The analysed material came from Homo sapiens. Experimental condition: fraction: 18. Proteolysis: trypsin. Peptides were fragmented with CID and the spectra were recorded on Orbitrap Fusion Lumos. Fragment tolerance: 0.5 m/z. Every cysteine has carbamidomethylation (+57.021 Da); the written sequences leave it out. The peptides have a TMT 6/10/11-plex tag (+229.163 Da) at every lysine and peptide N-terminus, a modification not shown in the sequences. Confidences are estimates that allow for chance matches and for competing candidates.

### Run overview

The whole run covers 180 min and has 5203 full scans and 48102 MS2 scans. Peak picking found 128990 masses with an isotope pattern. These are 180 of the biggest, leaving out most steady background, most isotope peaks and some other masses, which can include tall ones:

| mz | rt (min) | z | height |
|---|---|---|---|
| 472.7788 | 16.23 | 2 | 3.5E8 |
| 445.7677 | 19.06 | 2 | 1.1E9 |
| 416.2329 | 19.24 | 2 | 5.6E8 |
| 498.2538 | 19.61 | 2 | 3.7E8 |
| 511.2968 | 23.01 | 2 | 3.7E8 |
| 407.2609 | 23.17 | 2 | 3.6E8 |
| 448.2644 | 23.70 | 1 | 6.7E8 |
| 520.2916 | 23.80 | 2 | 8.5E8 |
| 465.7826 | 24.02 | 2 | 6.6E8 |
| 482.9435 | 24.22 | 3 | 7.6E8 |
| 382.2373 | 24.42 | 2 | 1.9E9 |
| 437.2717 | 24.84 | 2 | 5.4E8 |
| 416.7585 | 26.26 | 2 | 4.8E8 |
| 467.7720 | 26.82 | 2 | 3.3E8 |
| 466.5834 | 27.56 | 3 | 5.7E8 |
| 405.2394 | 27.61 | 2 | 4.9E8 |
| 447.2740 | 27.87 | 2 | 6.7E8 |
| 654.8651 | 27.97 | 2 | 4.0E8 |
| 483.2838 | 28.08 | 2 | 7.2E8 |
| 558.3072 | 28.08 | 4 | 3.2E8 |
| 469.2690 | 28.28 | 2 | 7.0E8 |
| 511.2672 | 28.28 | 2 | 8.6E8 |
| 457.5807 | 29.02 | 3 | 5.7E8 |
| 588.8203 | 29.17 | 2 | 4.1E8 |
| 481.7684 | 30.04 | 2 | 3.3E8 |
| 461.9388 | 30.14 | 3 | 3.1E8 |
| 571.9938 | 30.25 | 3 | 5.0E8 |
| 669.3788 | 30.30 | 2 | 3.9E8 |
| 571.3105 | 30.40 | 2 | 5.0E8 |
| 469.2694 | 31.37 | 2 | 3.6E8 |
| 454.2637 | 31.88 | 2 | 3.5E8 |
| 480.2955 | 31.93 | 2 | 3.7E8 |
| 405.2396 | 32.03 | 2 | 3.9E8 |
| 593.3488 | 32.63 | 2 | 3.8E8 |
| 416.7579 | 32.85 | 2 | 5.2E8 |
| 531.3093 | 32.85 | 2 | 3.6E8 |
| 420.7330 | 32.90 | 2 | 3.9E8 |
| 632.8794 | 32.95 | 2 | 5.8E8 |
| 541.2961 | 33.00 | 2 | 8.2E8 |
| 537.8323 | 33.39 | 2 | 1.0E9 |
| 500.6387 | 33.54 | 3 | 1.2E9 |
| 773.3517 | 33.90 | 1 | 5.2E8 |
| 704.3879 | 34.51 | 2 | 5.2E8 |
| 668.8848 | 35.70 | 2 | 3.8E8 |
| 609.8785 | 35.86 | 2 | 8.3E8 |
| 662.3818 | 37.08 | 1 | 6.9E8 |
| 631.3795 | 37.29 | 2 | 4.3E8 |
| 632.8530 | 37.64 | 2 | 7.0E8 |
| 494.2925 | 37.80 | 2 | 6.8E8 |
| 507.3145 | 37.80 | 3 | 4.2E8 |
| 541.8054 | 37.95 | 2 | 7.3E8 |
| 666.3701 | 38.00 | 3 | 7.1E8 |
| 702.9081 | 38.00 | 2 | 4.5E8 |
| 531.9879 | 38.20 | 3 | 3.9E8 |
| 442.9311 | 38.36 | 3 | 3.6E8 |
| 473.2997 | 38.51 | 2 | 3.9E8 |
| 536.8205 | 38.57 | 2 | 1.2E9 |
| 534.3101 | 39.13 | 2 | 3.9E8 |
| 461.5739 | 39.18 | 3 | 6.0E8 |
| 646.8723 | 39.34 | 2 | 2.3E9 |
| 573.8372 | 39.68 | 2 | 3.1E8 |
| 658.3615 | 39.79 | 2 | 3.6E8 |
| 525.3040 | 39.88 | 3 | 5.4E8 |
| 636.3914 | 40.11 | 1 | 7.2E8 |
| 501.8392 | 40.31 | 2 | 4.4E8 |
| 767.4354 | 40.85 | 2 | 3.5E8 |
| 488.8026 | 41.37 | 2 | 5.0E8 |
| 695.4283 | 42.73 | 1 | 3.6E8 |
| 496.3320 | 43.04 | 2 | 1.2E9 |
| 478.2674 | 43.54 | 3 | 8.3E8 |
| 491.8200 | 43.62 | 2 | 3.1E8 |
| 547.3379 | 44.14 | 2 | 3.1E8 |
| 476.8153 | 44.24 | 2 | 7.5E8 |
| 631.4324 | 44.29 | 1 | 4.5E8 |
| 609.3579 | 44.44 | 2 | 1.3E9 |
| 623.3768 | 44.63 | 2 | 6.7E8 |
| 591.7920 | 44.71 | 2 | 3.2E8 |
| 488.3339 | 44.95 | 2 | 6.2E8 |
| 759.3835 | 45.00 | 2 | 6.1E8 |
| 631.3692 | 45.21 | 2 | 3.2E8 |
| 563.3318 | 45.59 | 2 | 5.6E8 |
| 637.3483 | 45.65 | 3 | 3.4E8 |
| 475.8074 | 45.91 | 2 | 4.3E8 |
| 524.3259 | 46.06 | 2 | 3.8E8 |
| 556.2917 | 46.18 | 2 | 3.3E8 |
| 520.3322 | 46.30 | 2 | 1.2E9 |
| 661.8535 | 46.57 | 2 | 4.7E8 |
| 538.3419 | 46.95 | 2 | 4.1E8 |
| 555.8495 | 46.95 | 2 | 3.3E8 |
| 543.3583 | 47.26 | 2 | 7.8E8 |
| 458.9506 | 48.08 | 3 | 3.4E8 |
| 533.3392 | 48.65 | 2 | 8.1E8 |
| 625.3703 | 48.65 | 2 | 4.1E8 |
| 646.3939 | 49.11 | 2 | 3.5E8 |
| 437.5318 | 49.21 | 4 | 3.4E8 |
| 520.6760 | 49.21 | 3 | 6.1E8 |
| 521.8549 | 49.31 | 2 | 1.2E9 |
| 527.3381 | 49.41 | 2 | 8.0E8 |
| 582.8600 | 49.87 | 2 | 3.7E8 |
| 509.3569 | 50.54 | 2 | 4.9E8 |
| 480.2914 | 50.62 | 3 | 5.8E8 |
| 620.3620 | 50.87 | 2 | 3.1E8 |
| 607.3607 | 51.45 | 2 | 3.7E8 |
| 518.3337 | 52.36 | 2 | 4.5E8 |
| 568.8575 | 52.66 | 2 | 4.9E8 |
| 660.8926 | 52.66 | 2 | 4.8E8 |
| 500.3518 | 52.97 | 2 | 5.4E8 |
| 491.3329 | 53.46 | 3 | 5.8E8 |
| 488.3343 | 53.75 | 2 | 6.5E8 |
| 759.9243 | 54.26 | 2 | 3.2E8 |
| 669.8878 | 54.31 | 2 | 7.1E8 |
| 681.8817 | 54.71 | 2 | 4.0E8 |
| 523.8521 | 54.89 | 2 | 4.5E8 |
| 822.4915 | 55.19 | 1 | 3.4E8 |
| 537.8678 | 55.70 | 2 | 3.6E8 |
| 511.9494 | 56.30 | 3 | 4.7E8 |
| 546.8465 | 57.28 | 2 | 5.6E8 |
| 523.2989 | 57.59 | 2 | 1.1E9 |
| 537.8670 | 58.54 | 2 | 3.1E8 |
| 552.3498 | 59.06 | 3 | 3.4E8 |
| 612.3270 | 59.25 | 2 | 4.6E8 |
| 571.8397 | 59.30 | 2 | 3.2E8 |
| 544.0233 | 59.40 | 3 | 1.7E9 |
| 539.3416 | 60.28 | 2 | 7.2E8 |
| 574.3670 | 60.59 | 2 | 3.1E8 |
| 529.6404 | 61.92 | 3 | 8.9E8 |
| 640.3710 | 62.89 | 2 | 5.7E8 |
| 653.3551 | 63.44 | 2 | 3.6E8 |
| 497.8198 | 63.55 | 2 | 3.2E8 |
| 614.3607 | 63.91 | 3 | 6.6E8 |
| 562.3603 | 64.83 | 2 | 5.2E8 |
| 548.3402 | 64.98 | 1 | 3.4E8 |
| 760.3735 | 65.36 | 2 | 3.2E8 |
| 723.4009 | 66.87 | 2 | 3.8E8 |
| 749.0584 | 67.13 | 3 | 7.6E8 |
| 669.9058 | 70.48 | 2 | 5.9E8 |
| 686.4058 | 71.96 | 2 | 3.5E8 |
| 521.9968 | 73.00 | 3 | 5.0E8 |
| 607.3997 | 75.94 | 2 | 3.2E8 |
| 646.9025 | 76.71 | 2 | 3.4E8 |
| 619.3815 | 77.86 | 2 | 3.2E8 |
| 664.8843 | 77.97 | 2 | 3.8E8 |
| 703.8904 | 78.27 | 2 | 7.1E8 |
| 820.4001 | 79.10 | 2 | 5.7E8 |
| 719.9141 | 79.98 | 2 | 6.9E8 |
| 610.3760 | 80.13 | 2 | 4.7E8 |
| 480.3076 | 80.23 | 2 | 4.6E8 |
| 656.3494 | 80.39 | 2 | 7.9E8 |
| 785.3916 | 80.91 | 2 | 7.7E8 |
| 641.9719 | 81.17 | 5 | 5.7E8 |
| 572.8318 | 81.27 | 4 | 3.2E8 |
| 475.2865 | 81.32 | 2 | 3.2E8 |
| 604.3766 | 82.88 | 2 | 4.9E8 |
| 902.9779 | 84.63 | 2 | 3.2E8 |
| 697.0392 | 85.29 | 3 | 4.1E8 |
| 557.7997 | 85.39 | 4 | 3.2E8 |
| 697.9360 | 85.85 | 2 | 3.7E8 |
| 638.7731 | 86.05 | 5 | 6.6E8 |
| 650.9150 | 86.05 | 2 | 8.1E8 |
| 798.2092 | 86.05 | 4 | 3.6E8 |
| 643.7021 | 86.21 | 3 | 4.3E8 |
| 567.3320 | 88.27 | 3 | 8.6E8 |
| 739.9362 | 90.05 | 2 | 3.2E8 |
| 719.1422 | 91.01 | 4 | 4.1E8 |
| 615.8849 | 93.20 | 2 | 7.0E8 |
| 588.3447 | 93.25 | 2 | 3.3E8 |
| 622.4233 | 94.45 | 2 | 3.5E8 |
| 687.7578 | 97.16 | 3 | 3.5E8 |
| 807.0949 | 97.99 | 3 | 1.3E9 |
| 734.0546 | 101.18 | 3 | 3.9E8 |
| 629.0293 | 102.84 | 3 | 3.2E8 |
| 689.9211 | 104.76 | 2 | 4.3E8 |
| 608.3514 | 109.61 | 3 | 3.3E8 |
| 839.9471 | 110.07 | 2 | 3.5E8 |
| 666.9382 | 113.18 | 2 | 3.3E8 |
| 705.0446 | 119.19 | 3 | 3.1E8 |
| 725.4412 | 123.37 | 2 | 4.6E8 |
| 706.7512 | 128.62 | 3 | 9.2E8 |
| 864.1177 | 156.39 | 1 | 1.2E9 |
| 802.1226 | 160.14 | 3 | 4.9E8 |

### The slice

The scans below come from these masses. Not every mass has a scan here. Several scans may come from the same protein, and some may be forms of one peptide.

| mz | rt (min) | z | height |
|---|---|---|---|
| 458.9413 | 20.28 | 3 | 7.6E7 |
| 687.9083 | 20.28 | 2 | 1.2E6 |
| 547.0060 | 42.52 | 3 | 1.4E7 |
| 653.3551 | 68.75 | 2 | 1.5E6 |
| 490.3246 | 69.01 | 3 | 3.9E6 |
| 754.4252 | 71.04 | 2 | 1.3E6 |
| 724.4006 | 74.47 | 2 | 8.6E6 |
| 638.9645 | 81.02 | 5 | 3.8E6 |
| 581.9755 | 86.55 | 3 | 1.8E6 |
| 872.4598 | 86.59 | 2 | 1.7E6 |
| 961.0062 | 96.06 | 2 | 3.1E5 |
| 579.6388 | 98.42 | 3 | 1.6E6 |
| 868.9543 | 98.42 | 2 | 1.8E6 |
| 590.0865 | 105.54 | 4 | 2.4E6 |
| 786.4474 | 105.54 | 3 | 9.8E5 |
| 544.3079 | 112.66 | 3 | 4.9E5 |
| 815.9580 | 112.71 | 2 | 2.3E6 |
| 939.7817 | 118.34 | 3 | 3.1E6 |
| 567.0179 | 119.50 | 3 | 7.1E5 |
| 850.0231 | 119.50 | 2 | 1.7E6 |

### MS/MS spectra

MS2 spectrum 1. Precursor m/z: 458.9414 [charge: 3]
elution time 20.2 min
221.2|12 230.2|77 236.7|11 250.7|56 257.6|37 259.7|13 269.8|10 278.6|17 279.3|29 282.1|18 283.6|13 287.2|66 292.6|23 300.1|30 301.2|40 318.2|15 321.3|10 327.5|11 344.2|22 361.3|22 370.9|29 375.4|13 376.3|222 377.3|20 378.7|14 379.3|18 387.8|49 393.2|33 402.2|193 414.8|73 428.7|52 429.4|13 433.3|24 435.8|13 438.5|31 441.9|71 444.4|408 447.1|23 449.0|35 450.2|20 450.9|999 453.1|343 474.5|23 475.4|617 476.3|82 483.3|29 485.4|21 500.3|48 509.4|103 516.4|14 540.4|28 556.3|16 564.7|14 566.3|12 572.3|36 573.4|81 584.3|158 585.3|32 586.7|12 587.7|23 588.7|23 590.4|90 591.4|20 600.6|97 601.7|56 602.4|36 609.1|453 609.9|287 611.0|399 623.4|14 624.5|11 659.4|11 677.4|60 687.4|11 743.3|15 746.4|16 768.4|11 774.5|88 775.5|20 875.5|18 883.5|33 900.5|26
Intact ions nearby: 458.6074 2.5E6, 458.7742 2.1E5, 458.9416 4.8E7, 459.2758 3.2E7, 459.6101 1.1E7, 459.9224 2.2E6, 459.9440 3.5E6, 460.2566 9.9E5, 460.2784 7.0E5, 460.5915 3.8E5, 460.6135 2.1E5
First choice: NRTPSDVK, probability 0.99
Fragment assignments:
b6^2	450.9
y2	475.4
prec-18^3	453.1
y1	376.3
b3-17	584.3
y3	590.4
y5	774.5
y2 isotope	476.3
a3 or y3-17	573.4
y4	677.4
b2^2	250.7
y5^2	387.8
b6-17	883.5
b5^2	393.2
b3-17 isotope	585.3
b2-17	483.3
b6	900.5
b1	344.2
y1 isotope	377.3
y5 isotope	775.5
y3 isotope	591.4

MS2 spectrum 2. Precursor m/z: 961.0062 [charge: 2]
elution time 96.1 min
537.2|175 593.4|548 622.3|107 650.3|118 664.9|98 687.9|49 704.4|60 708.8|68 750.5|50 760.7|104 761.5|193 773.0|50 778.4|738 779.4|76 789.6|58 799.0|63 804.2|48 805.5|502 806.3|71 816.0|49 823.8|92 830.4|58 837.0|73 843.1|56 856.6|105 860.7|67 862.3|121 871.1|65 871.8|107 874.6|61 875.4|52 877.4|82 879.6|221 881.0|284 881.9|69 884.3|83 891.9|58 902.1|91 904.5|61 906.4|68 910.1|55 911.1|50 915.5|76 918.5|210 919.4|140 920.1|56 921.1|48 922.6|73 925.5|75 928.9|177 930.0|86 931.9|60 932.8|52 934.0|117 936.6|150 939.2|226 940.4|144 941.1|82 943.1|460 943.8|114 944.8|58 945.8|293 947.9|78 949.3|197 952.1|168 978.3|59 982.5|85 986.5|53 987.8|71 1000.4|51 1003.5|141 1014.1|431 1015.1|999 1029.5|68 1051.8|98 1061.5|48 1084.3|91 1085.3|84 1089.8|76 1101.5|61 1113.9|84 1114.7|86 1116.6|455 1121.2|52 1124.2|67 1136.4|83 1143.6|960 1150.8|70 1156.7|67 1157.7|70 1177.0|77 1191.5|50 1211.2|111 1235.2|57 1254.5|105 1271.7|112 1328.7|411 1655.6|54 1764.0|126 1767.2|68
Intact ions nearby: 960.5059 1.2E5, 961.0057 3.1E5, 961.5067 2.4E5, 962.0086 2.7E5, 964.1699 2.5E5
First choice: FCIQPQLPDGCK, probability 0.99
Fragment assignments:
y8	1143.6
b4	778.4
y3	593.4
y5	805.5
b7	1116.6
b9	1328.7
y6	918.5
b4-17	761.5
b2	537.2
prec-18^2	952.1
b6	1003.5
y6 isotope	919.4
b3	650.3
y9	1271.7
a3	622.3
b4 isotope	779.4
y5 isotope	806.3
y7-17	1029.5
b6-17	986.5
b5	875.4
y11^2	773.0
a4	750.5

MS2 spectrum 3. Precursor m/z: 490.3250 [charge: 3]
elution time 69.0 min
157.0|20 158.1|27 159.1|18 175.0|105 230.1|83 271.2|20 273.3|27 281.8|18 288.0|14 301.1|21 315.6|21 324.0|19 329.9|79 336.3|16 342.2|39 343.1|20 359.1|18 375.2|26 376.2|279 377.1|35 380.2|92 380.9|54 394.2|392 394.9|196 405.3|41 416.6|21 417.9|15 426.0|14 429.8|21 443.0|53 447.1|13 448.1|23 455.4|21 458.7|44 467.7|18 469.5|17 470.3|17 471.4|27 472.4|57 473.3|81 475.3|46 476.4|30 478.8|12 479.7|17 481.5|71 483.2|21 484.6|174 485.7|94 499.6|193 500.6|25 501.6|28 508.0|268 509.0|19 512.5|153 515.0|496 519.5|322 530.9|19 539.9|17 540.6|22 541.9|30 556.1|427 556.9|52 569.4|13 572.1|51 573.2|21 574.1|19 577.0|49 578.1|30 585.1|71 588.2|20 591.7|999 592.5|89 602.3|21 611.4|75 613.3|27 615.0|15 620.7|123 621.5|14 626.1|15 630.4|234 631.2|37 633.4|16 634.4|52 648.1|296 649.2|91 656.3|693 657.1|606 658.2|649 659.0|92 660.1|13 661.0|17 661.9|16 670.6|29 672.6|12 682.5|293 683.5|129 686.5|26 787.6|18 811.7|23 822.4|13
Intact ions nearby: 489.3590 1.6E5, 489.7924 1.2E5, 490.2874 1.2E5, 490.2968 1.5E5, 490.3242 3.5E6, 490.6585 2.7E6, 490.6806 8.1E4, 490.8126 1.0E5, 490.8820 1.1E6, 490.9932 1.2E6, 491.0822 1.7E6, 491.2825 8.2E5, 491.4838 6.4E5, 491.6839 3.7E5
First choice: AKEPILALR, probability 0.99
Fragment assignments:
b7^2	591.7
b6^2	556.1
b3^2	394.2
b8^2	648.1
y6	682.5
a2	630.4
b5^2	499.6
prec-18^3	484.6
y6 isotope	683.5
y1	175.0
y4	472.4
a1	273.3
b1	301.1

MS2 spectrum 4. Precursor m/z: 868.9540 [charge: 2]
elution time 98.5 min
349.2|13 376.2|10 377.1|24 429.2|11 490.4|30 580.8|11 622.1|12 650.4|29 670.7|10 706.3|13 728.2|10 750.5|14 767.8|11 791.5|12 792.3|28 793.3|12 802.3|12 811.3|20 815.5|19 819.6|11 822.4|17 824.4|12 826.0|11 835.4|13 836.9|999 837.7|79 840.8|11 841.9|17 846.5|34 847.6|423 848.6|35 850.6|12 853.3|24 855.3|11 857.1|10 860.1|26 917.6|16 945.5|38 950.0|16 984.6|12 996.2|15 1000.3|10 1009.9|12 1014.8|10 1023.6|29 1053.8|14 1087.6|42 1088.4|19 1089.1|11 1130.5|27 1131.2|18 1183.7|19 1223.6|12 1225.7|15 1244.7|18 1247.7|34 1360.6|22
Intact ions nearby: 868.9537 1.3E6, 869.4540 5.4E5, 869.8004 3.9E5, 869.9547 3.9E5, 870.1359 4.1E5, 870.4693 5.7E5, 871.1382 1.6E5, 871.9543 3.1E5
First choice: FICPVVGLEM(+15.99)NGR, probability 0.90
Fragment assignments:
y10	1087.6
b6	945.5
y11	1247.7
b5	846.5
b2	490.4
b3	650.4
y7	792.3
prec-18^2	860.1
b1	377.1
y12	1360.6
y10 isotope	1088.4
y7 isotope	793.3

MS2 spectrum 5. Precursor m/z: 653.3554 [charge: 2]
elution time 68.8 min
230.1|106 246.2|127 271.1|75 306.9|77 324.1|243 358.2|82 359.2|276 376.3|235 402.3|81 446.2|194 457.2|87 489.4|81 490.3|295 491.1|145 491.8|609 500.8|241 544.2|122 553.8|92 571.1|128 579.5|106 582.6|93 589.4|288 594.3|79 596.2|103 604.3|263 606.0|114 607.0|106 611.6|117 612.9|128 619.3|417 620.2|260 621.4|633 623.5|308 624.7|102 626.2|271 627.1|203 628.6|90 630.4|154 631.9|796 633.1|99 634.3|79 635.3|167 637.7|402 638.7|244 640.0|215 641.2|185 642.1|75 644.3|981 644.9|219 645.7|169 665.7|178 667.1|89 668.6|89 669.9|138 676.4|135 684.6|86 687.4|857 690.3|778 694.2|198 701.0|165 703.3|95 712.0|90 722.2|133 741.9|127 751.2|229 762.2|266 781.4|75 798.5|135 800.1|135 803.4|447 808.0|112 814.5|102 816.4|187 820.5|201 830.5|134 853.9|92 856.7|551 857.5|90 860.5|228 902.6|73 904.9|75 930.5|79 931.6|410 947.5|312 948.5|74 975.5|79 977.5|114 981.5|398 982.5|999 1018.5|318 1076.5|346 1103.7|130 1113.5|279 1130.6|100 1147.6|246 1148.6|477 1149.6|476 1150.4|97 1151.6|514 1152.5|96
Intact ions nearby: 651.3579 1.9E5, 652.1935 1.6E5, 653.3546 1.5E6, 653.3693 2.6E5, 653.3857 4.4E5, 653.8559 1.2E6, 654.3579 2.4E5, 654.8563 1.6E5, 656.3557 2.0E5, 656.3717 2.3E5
First choice: EMEALQSLR, probability 0.99
Fragment assignments:
prec-18^2	644.3
y6	687.4
b4	690.3
b5	803.4
b3	619.3
b6	931.6
b7	1018.5
y8	947.5
b2	490.3
b1	359.2
y7	816.4
y7-18	798.5
y3-17	358.2
y8-17	930.5
y2-17	271.1
y8 isotope	948.5

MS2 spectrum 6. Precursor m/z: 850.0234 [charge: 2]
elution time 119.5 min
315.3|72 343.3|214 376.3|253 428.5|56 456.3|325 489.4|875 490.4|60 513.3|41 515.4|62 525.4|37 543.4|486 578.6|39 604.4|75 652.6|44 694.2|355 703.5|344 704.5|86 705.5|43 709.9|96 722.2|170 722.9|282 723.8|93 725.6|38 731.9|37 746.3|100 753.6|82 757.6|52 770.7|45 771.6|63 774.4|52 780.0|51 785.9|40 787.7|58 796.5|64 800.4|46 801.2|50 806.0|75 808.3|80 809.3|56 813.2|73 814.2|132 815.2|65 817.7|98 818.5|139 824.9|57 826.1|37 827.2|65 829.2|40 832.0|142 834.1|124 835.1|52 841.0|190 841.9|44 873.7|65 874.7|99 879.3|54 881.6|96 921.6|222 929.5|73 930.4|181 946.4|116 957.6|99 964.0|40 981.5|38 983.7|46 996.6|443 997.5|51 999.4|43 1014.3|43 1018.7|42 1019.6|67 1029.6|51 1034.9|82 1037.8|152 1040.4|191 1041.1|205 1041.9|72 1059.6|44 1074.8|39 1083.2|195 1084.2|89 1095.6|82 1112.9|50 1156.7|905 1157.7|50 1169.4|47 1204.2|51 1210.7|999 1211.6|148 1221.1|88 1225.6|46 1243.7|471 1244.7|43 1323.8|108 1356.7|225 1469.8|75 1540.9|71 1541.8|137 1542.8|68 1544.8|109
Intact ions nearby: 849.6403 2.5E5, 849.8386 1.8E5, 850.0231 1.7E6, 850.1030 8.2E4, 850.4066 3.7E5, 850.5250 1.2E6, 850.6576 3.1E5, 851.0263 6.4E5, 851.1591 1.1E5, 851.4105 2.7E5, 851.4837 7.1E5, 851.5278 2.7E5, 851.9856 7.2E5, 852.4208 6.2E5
First choice: LLSPLQDVDIK, probability 0.99
Fragment assignments:
b9	1210.7
y8	1156.7
y2	489.4
b3	543.4
y9	1243.7
b7	996.6
y4	703.5
b2	456.3
y1	376.3
y10	1356.7
b1	343.3
prec-18^2	841.0
b9 isotope	1211.6
y5	818.5
y6	946.4
b10	1323.8
b6	881.6
y4 isotope	704.5
b8	1095.6
b5	753.6
y3	604.4
y6-17	929.5
a1	315.3
a3	515.4
y2 isotope	490.4
b7 isotope	997.5
y8 isotope	1157.7
y5-18	800.4
y7	1059.6
y9 isotope	1244.7
b3-18	525.4

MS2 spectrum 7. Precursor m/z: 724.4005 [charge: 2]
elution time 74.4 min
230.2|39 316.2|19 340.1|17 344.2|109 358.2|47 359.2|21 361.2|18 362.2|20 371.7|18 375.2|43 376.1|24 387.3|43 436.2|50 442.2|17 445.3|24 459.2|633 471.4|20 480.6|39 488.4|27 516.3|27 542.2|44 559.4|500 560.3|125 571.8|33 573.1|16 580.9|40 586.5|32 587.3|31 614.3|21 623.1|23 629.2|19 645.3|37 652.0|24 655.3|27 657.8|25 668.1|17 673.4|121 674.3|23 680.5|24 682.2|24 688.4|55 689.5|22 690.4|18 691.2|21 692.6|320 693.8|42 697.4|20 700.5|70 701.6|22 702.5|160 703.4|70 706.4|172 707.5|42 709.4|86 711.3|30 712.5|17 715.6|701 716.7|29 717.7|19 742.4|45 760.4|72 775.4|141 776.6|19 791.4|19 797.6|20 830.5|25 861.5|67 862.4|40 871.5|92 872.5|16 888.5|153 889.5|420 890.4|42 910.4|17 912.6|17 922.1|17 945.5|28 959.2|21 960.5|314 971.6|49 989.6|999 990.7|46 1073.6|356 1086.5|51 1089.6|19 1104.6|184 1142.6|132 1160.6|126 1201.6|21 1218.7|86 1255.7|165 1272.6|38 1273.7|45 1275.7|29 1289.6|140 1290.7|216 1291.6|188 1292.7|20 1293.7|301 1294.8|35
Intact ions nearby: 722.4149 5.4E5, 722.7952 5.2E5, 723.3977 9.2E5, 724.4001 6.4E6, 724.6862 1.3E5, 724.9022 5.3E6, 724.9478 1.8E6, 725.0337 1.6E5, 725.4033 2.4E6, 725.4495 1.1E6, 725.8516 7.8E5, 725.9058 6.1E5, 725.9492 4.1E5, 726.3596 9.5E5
First choice: NDTLSEAISIR, probability 0.99
Fragment assignments:
y9	989.6
prec-18^2	715.6
b2	459.2
y5	559.4
b6	889.5
b8	1073.6
b7	960.5
y10	1104.6
b10-18	1255.7
y8	888.5
y7	775.4
b9-18	1142.6
b9	1160.6
b3	560.3
b4	673.4
b1	344.2
b6-18 or y8-17	871.5
b5	760.4
a6	861.5
y6	688.4
y10-18	1086.5
y9-18	971.6
y3-17	358.2
y9 isotope	990.7
b10	1273.7
b5-18	742.4
y3	375.2
b6 isotope	890.4
a4	645.3
y4	488.4
b4-18	655.3
b4 isotope	674.3
y6 isotope	689.5
y4-17	471.4
a1	316.2
y7 isotope	776.6
b2-17	442.2

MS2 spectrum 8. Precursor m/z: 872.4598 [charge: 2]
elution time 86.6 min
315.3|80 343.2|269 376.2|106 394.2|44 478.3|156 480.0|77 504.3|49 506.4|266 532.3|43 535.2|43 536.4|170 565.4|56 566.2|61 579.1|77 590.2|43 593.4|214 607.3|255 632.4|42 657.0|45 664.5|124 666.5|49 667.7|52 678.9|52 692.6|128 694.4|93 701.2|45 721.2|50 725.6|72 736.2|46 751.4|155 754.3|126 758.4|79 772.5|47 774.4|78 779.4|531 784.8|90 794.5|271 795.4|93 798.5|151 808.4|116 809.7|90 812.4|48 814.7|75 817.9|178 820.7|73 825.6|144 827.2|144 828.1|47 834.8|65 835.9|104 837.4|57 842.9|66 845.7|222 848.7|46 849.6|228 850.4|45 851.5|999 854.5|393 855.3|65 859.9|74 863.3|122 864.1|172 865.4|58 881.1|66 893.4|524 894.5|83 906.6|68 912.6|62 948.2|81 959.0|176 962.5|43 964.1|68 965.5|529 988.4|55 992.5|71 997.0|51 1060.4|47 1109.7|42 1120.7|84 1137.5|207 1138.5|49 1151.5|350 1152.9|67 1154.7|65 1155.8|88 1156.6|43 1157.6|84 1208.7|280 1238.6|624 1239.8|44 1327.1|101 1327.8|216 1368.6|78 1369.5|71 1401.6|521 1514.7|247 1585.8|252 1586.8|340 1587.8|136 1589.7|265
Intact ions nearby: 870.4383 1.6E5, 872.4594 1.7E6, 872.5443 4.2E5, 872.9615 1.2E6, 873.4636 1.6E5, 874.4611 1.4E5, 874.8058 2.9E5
First choice: IYSGENPFACK, probability 0.99
Fragment assignments:
y5	851.5
y9	1238.6
b5	779.4
y6	965.5
b6	893.4
y10	1401.6
y8	1151.5
b9	1208.7
b1	343.2
b2	506.4
y3	607.3
b3	593.4
b8	1137.5
y2	536.4
a2	478.3
a5	751.4
y4	754.3
prec-18^2	863.3
y1	376.2
b6 isotope	894.5
a1	315.3
b10	1368.6
b10 isotope	1369.5
a6	865.4
a3	565.4
b8 isotope	1138.5
y9 isotope	1239.8
a7	962.5
b4-18	632.4

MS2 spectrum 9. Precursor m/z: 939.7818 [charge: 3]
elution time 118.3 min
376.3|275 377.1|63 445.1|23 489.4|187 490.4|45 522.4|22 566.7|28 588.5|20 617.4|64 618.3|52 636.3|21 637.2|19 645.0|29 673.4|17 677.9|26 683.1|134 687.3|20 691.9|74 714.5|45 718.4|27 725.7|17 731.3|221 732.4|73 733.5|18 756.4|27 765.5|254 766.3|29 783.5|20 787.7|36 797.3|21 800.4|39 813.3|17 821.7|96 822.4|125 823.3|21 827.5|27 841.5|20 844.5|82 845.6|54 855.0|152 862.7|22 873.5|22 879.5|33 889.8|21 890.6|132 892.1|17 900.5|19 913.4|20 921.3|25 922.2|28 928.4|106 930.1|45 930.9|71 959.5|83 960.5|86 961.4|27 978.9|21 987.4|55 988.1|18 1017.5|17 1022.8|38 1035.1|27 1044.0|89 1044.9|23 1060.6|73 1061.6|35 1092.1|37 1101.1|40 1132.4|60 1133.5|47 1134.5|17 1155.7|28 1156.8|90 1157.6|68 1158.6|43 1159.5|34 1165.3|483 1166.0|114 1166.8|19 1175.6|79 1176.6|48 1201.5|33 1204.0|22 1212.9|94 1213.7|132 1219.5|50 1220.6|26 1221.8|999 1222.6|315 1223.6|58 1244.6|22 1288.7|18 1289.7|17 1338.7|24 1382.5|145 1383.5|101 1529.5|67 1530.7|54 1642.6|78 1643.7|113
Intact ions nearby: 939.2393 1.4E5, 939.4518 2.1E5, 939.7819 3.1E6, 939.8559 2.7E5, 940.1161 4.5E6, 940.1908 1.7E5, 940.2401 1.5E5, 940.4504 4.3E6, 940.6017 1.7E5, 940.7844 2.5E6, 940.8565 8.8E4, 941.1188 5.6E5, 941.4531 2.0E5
First choice: EYDCYGDSYFIDTDLNQLK, probability 0.99
Fragment assignments:
b18^2	1221.8
b17^2	1165.3
y1	376.3
b10^2	765.5
y4	731.3
y2	489.4
b9	1382.5
b9 isotope	1383.5
b11^2	821.7
b15^2	1044.0
b5	960.5
y6	959.5
y5	844.5
y8	1175.6
b9^2	691.9
y7	1060.6
y4 isotope	732.4
b10	1529.5
y3	617.4
y1 isotope	377.1
b7	1132.4
b14^2	987.4
b10 isotope	1530.7
y5 isotope	845.6
b8	1219.5
y8 isotope	1176.6
b7 isotope	1133.5
y2 isotope	490.4
b16^2	1101.1
y7 isotope	1061.6
b12^2	879.5
b8-18	1201.5
y9^2	645.0
y10^2	718.4
y5-17	827.5
b5 isotope	961.4
b8 isotope	1220.6
b2	522.4
b4	797.3
y9	1288.7
y9 isotope	1289.7

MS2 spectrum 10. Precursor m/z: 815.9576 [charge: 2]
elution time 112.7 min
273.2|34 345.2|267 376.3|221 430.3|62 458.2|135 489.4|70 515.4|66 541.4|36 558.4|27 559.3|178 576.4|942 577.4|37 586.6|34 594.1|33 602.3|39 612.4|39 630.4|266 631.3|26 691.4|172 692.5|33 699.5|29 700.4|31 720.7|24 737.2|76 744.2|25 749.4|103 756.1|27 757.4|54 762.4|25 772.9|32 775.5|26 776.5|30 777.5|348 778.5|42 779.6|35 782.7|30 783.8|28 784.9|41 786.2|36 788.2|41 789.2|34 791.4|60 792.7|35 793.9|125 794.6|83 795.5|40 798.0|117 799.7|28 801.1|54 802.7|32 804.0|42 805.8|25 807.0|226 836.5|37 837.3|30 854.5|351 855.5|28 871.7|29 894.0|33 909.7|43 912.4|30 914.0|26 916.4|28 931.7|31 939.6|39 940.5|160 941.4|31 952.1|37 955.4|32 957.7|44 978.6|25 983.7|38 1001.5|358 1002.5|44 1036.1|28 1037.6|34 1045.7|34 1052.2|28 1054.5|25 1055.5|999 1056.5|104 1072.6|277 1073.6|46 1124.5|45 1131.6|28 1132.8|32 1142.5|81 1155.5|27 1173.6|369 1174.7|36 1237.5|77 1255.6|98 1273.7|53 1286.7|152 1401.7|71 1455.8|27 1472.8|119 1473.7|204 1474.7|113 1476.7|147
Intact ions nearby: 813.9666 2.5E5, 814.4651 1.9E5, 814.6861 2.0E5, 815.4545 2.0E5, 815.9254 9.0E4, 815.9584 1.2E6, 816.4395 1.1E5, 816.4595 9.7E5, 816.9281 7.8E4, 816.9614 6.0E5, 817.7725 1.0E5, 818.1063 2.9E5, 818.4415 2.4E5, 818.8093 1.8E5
First choice: DITAFYDSLK, probability 0.99
Fragment assignments:
b7	1055.5
y3	576.4
y8	1173.6
y6	1001.5
y5	854.5
b5	777.5
y7	1072.6
b1	345.2
b4	630.4
prec-18^2	807.0
y1	376.3
b3	559.3
y4	691.4
b6	940.5
y9	1286.7
b2	458.2
b7 isotope	1056.5
a5	749.4
b9	1255.6
b8	1142.5
b9-18	1237.5
y2	489.4
a2	430.3
y7 isotope	1073.6
b8-18	1124.5
y6 isotope	1002.5
b5 isotope	778.5
b4-18	612.4
a4	602.3
y3 isotope	577.4
y5-18	836.5
b3-18	541.4
y8 isotope	1174.7
b7-18	1037.6
y4 isotope	692.5
b6 isotope	941.4
y5 isotope	855.5
y8-18	1155.5
y3-18	558.4
b4 isotope	631.3
y7-18	1054.5

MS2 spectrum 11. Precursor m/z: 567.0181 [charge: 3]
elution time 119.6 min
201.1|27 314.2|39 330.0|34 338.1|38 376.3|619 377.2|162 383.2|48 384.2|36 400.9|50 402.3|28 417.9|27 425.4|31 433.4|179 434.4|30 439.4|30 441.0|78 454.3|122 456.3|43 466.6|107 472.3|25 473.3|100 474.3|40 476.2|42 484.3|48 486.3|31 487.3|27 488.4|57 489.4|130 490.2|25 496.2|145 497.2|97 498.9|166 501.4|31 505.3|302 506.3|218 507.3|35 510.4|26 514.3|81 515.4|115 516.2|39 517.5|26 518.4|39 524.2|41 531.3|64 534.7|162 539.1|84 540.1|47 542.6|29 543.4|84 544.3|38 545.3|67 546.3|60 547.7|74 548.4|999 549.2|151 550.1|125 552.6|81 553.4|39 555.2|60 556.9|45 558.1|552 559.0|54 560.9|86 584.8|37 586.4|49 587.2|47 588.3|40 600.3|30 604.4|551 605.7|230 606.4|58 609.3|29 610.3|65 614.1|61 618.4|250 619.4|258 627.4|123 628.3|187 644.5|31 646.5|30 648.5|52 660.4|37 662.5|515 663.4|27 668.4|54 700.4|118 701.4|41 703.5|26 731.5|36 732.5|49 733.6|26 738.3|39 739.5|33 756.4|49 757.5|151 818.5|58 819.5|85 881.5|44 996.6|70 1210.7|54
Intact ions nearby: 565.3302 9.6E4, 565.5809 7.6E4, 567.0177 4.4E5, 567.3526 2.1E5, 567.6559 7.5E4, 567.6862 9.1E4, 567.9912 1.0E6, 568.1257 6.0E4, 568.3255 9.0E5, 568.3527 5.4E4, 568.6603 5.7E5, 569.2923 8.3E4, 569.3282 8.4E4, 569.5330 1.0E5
Same neutral mass as scan 6, in a different charge state and at about the same time. The peaks in common include that scan's b6, b7, b9, y1, y2, y3, y4 and y5.
First choice: LLSPLQDVDIK, probability 0.99
Fragment assignments:
b8^2	548.4
y1	376.3
y3	604.4
b10^2	662.5
b9^2	605.7
b7^2	498.9
y2	489.4
a3	515.4
b3	543.4
b7	996.6
y5	818.5
b9	1210.7
y3-18	586.4
b6	881.5
b2	456.3
b3 isotope	544.3
y4	703.5
y2 isotope	490.2

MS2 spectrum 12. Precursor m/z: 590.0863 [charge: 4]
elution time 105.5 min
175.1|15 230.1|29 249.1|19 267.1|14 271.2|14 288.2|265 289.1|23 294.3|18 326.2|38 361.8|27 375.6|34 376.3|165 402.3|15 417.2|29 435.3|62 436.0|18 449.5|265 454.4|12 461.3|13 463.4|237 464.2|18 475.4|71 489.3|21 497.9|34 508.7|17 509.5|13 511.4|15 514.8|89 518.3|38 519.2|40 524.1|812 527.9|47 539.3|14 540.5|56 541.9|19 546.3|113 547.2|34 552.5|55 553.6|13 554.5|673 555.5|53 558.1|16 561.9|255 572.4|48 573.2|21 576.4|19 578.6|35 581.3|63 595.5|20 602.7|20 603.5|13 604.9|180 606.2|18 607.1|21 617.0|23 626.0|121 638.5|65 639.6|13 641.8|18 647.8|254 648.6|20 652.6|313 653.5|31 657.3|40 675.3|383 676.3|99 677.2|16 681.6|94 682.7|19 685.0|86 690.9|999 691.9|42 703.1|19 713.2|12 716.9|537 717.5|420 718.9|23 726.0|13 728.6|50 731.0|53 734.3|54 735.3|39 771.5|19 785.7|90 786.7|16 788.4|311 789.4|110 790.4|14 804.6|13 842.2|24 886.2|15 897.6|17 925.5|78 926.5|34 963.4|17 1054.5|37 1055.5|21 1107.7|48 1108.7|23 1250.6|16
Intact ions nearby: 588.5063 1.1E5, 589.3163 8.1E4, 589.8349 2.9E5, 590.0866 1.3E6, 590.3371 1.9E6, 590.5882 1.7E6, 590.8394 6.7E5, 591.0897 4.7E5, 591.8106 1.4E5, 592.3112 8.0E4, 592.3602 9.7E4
First choice: KYFPIPVEHLEEEIR, probability 0.99
Fragment assignments:
b13^3	690.9
b9^3	524.1
b5^2	554.5
b8^2	716.9
y5	675.3
b7^2	652.6
y6	788.4
b3^2	449.5
y2	288.2
b10^3	561.9
b12^3	647.8
y7^2	463.4
b11^3	604.9
y10^2	626.0
y4	546.3
y6 isotope	789.4
y5 isotope	676.3
b9^2	785.7
y7	925.5
y12^2	731.0
b5	1107.7
y8^2	527.9
y5-18	657.3
y8	1054.5
y4 isotope	547.2
b4^2	497.9
y7 isotope	926.5
y3	417.2
b10^2	842.2
b5 isotope	1108.7
y8 isotope	1055.5
y10	1250.6

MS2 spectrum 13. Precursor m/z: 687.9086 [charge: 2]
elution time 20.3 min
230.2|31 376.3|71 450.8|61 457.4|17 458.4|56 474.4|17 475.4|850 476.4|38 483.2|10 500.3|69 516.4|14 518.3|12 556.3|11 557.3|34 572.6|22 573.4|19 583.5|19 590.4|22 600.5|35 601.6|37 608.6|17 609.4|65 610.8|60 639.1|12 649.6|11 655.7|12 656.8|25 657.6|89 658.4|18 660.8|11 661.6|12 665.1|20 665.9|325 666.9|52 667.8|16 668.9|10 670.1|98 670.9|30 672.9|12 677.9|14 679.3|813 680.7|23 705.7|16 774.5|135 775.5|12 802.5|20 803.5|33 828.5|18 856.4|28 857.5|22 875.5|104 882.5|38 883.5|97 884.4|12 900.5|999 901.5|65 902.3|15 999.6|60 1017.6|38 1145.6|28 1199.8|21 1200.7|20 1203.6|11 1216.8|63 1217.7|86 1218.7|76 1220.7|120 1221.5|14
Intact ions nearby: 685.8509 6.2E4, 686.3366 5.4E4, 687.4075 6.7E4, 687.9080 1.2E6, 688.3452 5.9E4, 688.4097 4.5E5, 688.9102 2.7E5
The same neutral mass as scan 1, at another charge and at about the same time. Recurring here: scan 1's b6, b6^2, y1, y2, y3 and y5.
First choice: NRTPSDVK, probability 0.99
Fragment assignments:
b6	900.5
y2	475.4
prec-18^2	679.3
y5	774.5
y6	875.5
b6-17	883.5
y1	376.3
b6 isotope	901.5
b6^2	450.8
b7	999.6
y2-17	458.4
b6-18	882.5
y2 isotope	476.4
y3	590.4
y5 isotope	775.5
b6-17 isotope	884.4

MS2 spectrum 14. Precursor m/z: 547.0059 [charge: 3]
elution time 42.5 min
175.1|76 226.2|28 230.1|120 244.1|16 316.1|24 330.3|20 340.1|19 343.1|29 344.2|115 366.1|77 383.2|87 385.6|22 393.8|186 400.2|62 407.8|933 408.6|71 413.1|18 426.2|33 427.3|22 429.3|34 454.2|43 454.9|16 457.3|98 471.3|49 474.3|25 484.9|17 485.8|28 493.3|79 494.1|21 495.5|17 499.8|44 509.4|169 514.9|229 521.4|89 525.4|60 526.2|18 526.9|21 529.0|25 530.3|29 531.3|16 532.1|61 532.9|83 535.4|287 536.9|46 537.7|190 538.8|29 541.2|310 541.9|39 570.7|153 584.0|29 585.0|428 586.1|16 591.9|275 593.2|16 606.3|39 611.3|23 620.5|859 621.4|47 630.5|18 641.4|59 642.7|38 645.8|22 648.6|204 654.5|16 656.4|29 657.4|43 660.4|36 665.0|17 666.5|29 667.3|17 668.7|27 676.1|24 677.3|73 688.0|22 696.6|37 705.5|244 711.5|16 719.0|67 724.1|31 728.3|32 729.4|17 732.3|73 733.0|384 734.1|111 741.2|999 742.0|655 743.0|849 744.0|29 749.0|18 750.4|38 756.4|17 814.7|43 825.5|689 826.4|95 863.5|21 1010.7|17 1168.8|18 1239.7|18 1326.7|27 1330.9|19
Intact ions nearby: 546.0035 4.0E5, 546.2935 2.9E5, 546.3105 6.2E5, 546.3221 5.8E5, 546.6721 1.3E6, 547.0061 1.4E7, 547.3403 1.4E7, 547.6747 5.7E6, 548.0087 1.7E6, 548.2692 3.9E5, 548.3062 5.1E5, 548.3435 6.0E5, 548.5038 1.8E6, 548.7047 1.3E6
First choice: NLKPSAVAPQR, probability 0.99
Fragment assignments:
b3^2	407.8
b8^2	620.5
y8	825.5
b7^2	585.0
b10^2	733.0
prec-18^3	541.2
b6^2	535.4
y9^2	591.9
y10^2	648.6
b1	344.2
b2	457.3
y8 isotope	826.4
y3-17	383.2
y1	175.1
y3	400.2
y6	641.4
y4	471.3
b5^2	499.8
b3	814.7
y4-17	454.2
a2	429.3
y7	728.3
b7	1168.8
y7 isotope	729.4

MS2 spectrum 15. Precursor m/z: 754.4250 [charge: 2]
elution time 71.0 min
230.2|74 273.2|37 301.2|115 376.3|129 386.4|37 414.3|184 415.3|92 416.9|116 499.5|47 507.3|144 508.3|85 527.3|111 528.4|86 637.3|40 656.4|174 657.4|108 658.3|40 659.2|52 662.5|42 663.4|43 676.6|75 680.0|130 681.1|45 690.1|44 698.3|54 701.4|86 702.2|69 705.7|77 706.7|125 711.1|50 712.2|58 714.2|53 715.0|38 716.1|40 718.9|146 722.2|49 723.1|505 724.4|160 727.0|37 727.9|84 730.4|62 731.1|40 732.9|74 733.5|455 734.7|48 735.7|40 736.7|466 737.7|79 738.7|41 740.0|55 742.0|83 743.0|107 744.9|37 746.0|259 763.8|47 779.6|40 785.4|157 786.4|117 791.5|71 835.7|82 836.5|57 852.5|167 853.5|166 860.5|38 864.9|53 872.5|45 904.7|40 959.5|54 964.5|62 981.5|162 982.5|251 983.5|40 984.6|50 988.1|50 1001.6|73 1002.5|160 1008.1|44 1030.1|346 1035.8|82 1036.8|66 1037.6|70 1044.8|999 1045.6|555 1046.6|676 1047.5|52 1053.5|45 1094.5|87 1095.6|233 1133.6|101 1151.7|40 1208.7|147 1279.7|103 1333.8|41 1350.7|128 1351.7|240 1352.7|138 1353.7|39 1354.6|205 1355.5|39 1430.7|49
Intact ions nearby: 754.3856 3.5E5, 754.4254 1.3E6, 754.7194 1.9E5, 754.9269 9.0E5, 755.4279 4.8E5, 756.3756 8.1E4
First choice: ALIEESEMK, probability 0.99
Fragment assignments:
y4	723.1
b2	414.3
b4	656.4
y5	852.5
y6	981.5
b5	785.4
y2	507.3
y1	376.3
b1	301.2
b3	527.3
y7	1094.5
b7	1001.6
y6-17	964.5
a3	499.5
b6	872.5
a1	273.2
a2	386.4

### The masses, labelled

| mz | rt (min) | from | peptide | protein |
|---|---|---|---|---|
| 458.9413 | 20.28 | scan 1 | NRTPSDVK | ANP32A (or a close relative) |
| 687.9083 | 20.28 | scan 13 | NRTPSDVK | ANP32A (or a close relative) |
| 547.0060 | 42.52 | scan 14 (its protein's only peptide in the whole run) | NLKPSAVAPQR | XPO6 (rests on one peptide) |
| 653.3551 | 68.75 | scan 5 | EMEALQSLR | KDM5B |
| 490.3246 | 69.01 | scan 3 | AKEPILALR | ATR |
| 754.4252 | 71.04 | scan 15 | ALIEESEMK | KDM5B |
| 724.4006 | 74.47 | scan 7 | NDTLSEAISIR | PTPRE |
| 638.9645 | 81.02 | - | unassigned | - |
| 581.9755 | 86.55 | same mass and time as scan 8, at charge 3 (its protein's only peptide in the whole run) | IYSGENPFACK | ZNF146 (rests on one peptide) |
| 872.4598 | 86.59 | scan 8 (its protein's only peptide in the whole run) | IYSGENPFACK | ZNF146 (rests on one peptide) |
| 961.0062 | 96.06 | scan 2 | FCIQPQLPDGCK | PTPRE |
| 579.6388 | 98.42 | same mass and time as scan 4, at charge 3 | FICPVVGLEM(+15.99)NGR | RTF2 |
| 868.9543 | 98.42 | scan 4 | FICPVVGLEM(+15.99)NGR | RTF2 |
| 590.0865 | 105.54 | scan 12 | KYFPIPVEHLEEEIR | PTPRE |
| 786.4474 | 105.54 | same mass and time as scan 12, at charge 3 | KYFPIPVEHLEEEIR | PTPRE |
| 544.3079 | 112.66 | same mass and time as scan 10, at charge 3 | DITAFYDSLK | ATR |
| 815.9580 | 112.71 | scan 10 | DITAFYDSLK | ATR |
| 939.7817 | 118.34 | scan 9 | EYDCYGDSYFIDTDLNQLK | LIG4 |
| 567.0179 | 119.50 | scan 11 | LLSPLQDVDIK | KDM5B |
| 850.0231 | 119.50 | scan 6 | LLSPLQDVDIK | KDM5B |

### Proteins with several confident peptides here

- Scans 2, 7 and 12: 3 peptides of Receptor-type tyrosine-protein phosphatase epsilon (PTPRE, P23469). These scans cover residues 111-125, 277-288 and 557-567 of its 700 residues.
- Scans 3 and 10: 2 peptides of Serine/threonine-protein kinase ATR (ATR, Q13535). These scans cover residues 1815-1824 and 1896-1904 of its 2644 residues.
- Scans 5, 6, 11 and 15: 3 peptides of Lysine-specific demethylase 5B (KDM5B, Q9UGL1). These scans cover residues 781-789, 1152-1160 and 1167-1177 of its 1544 residues.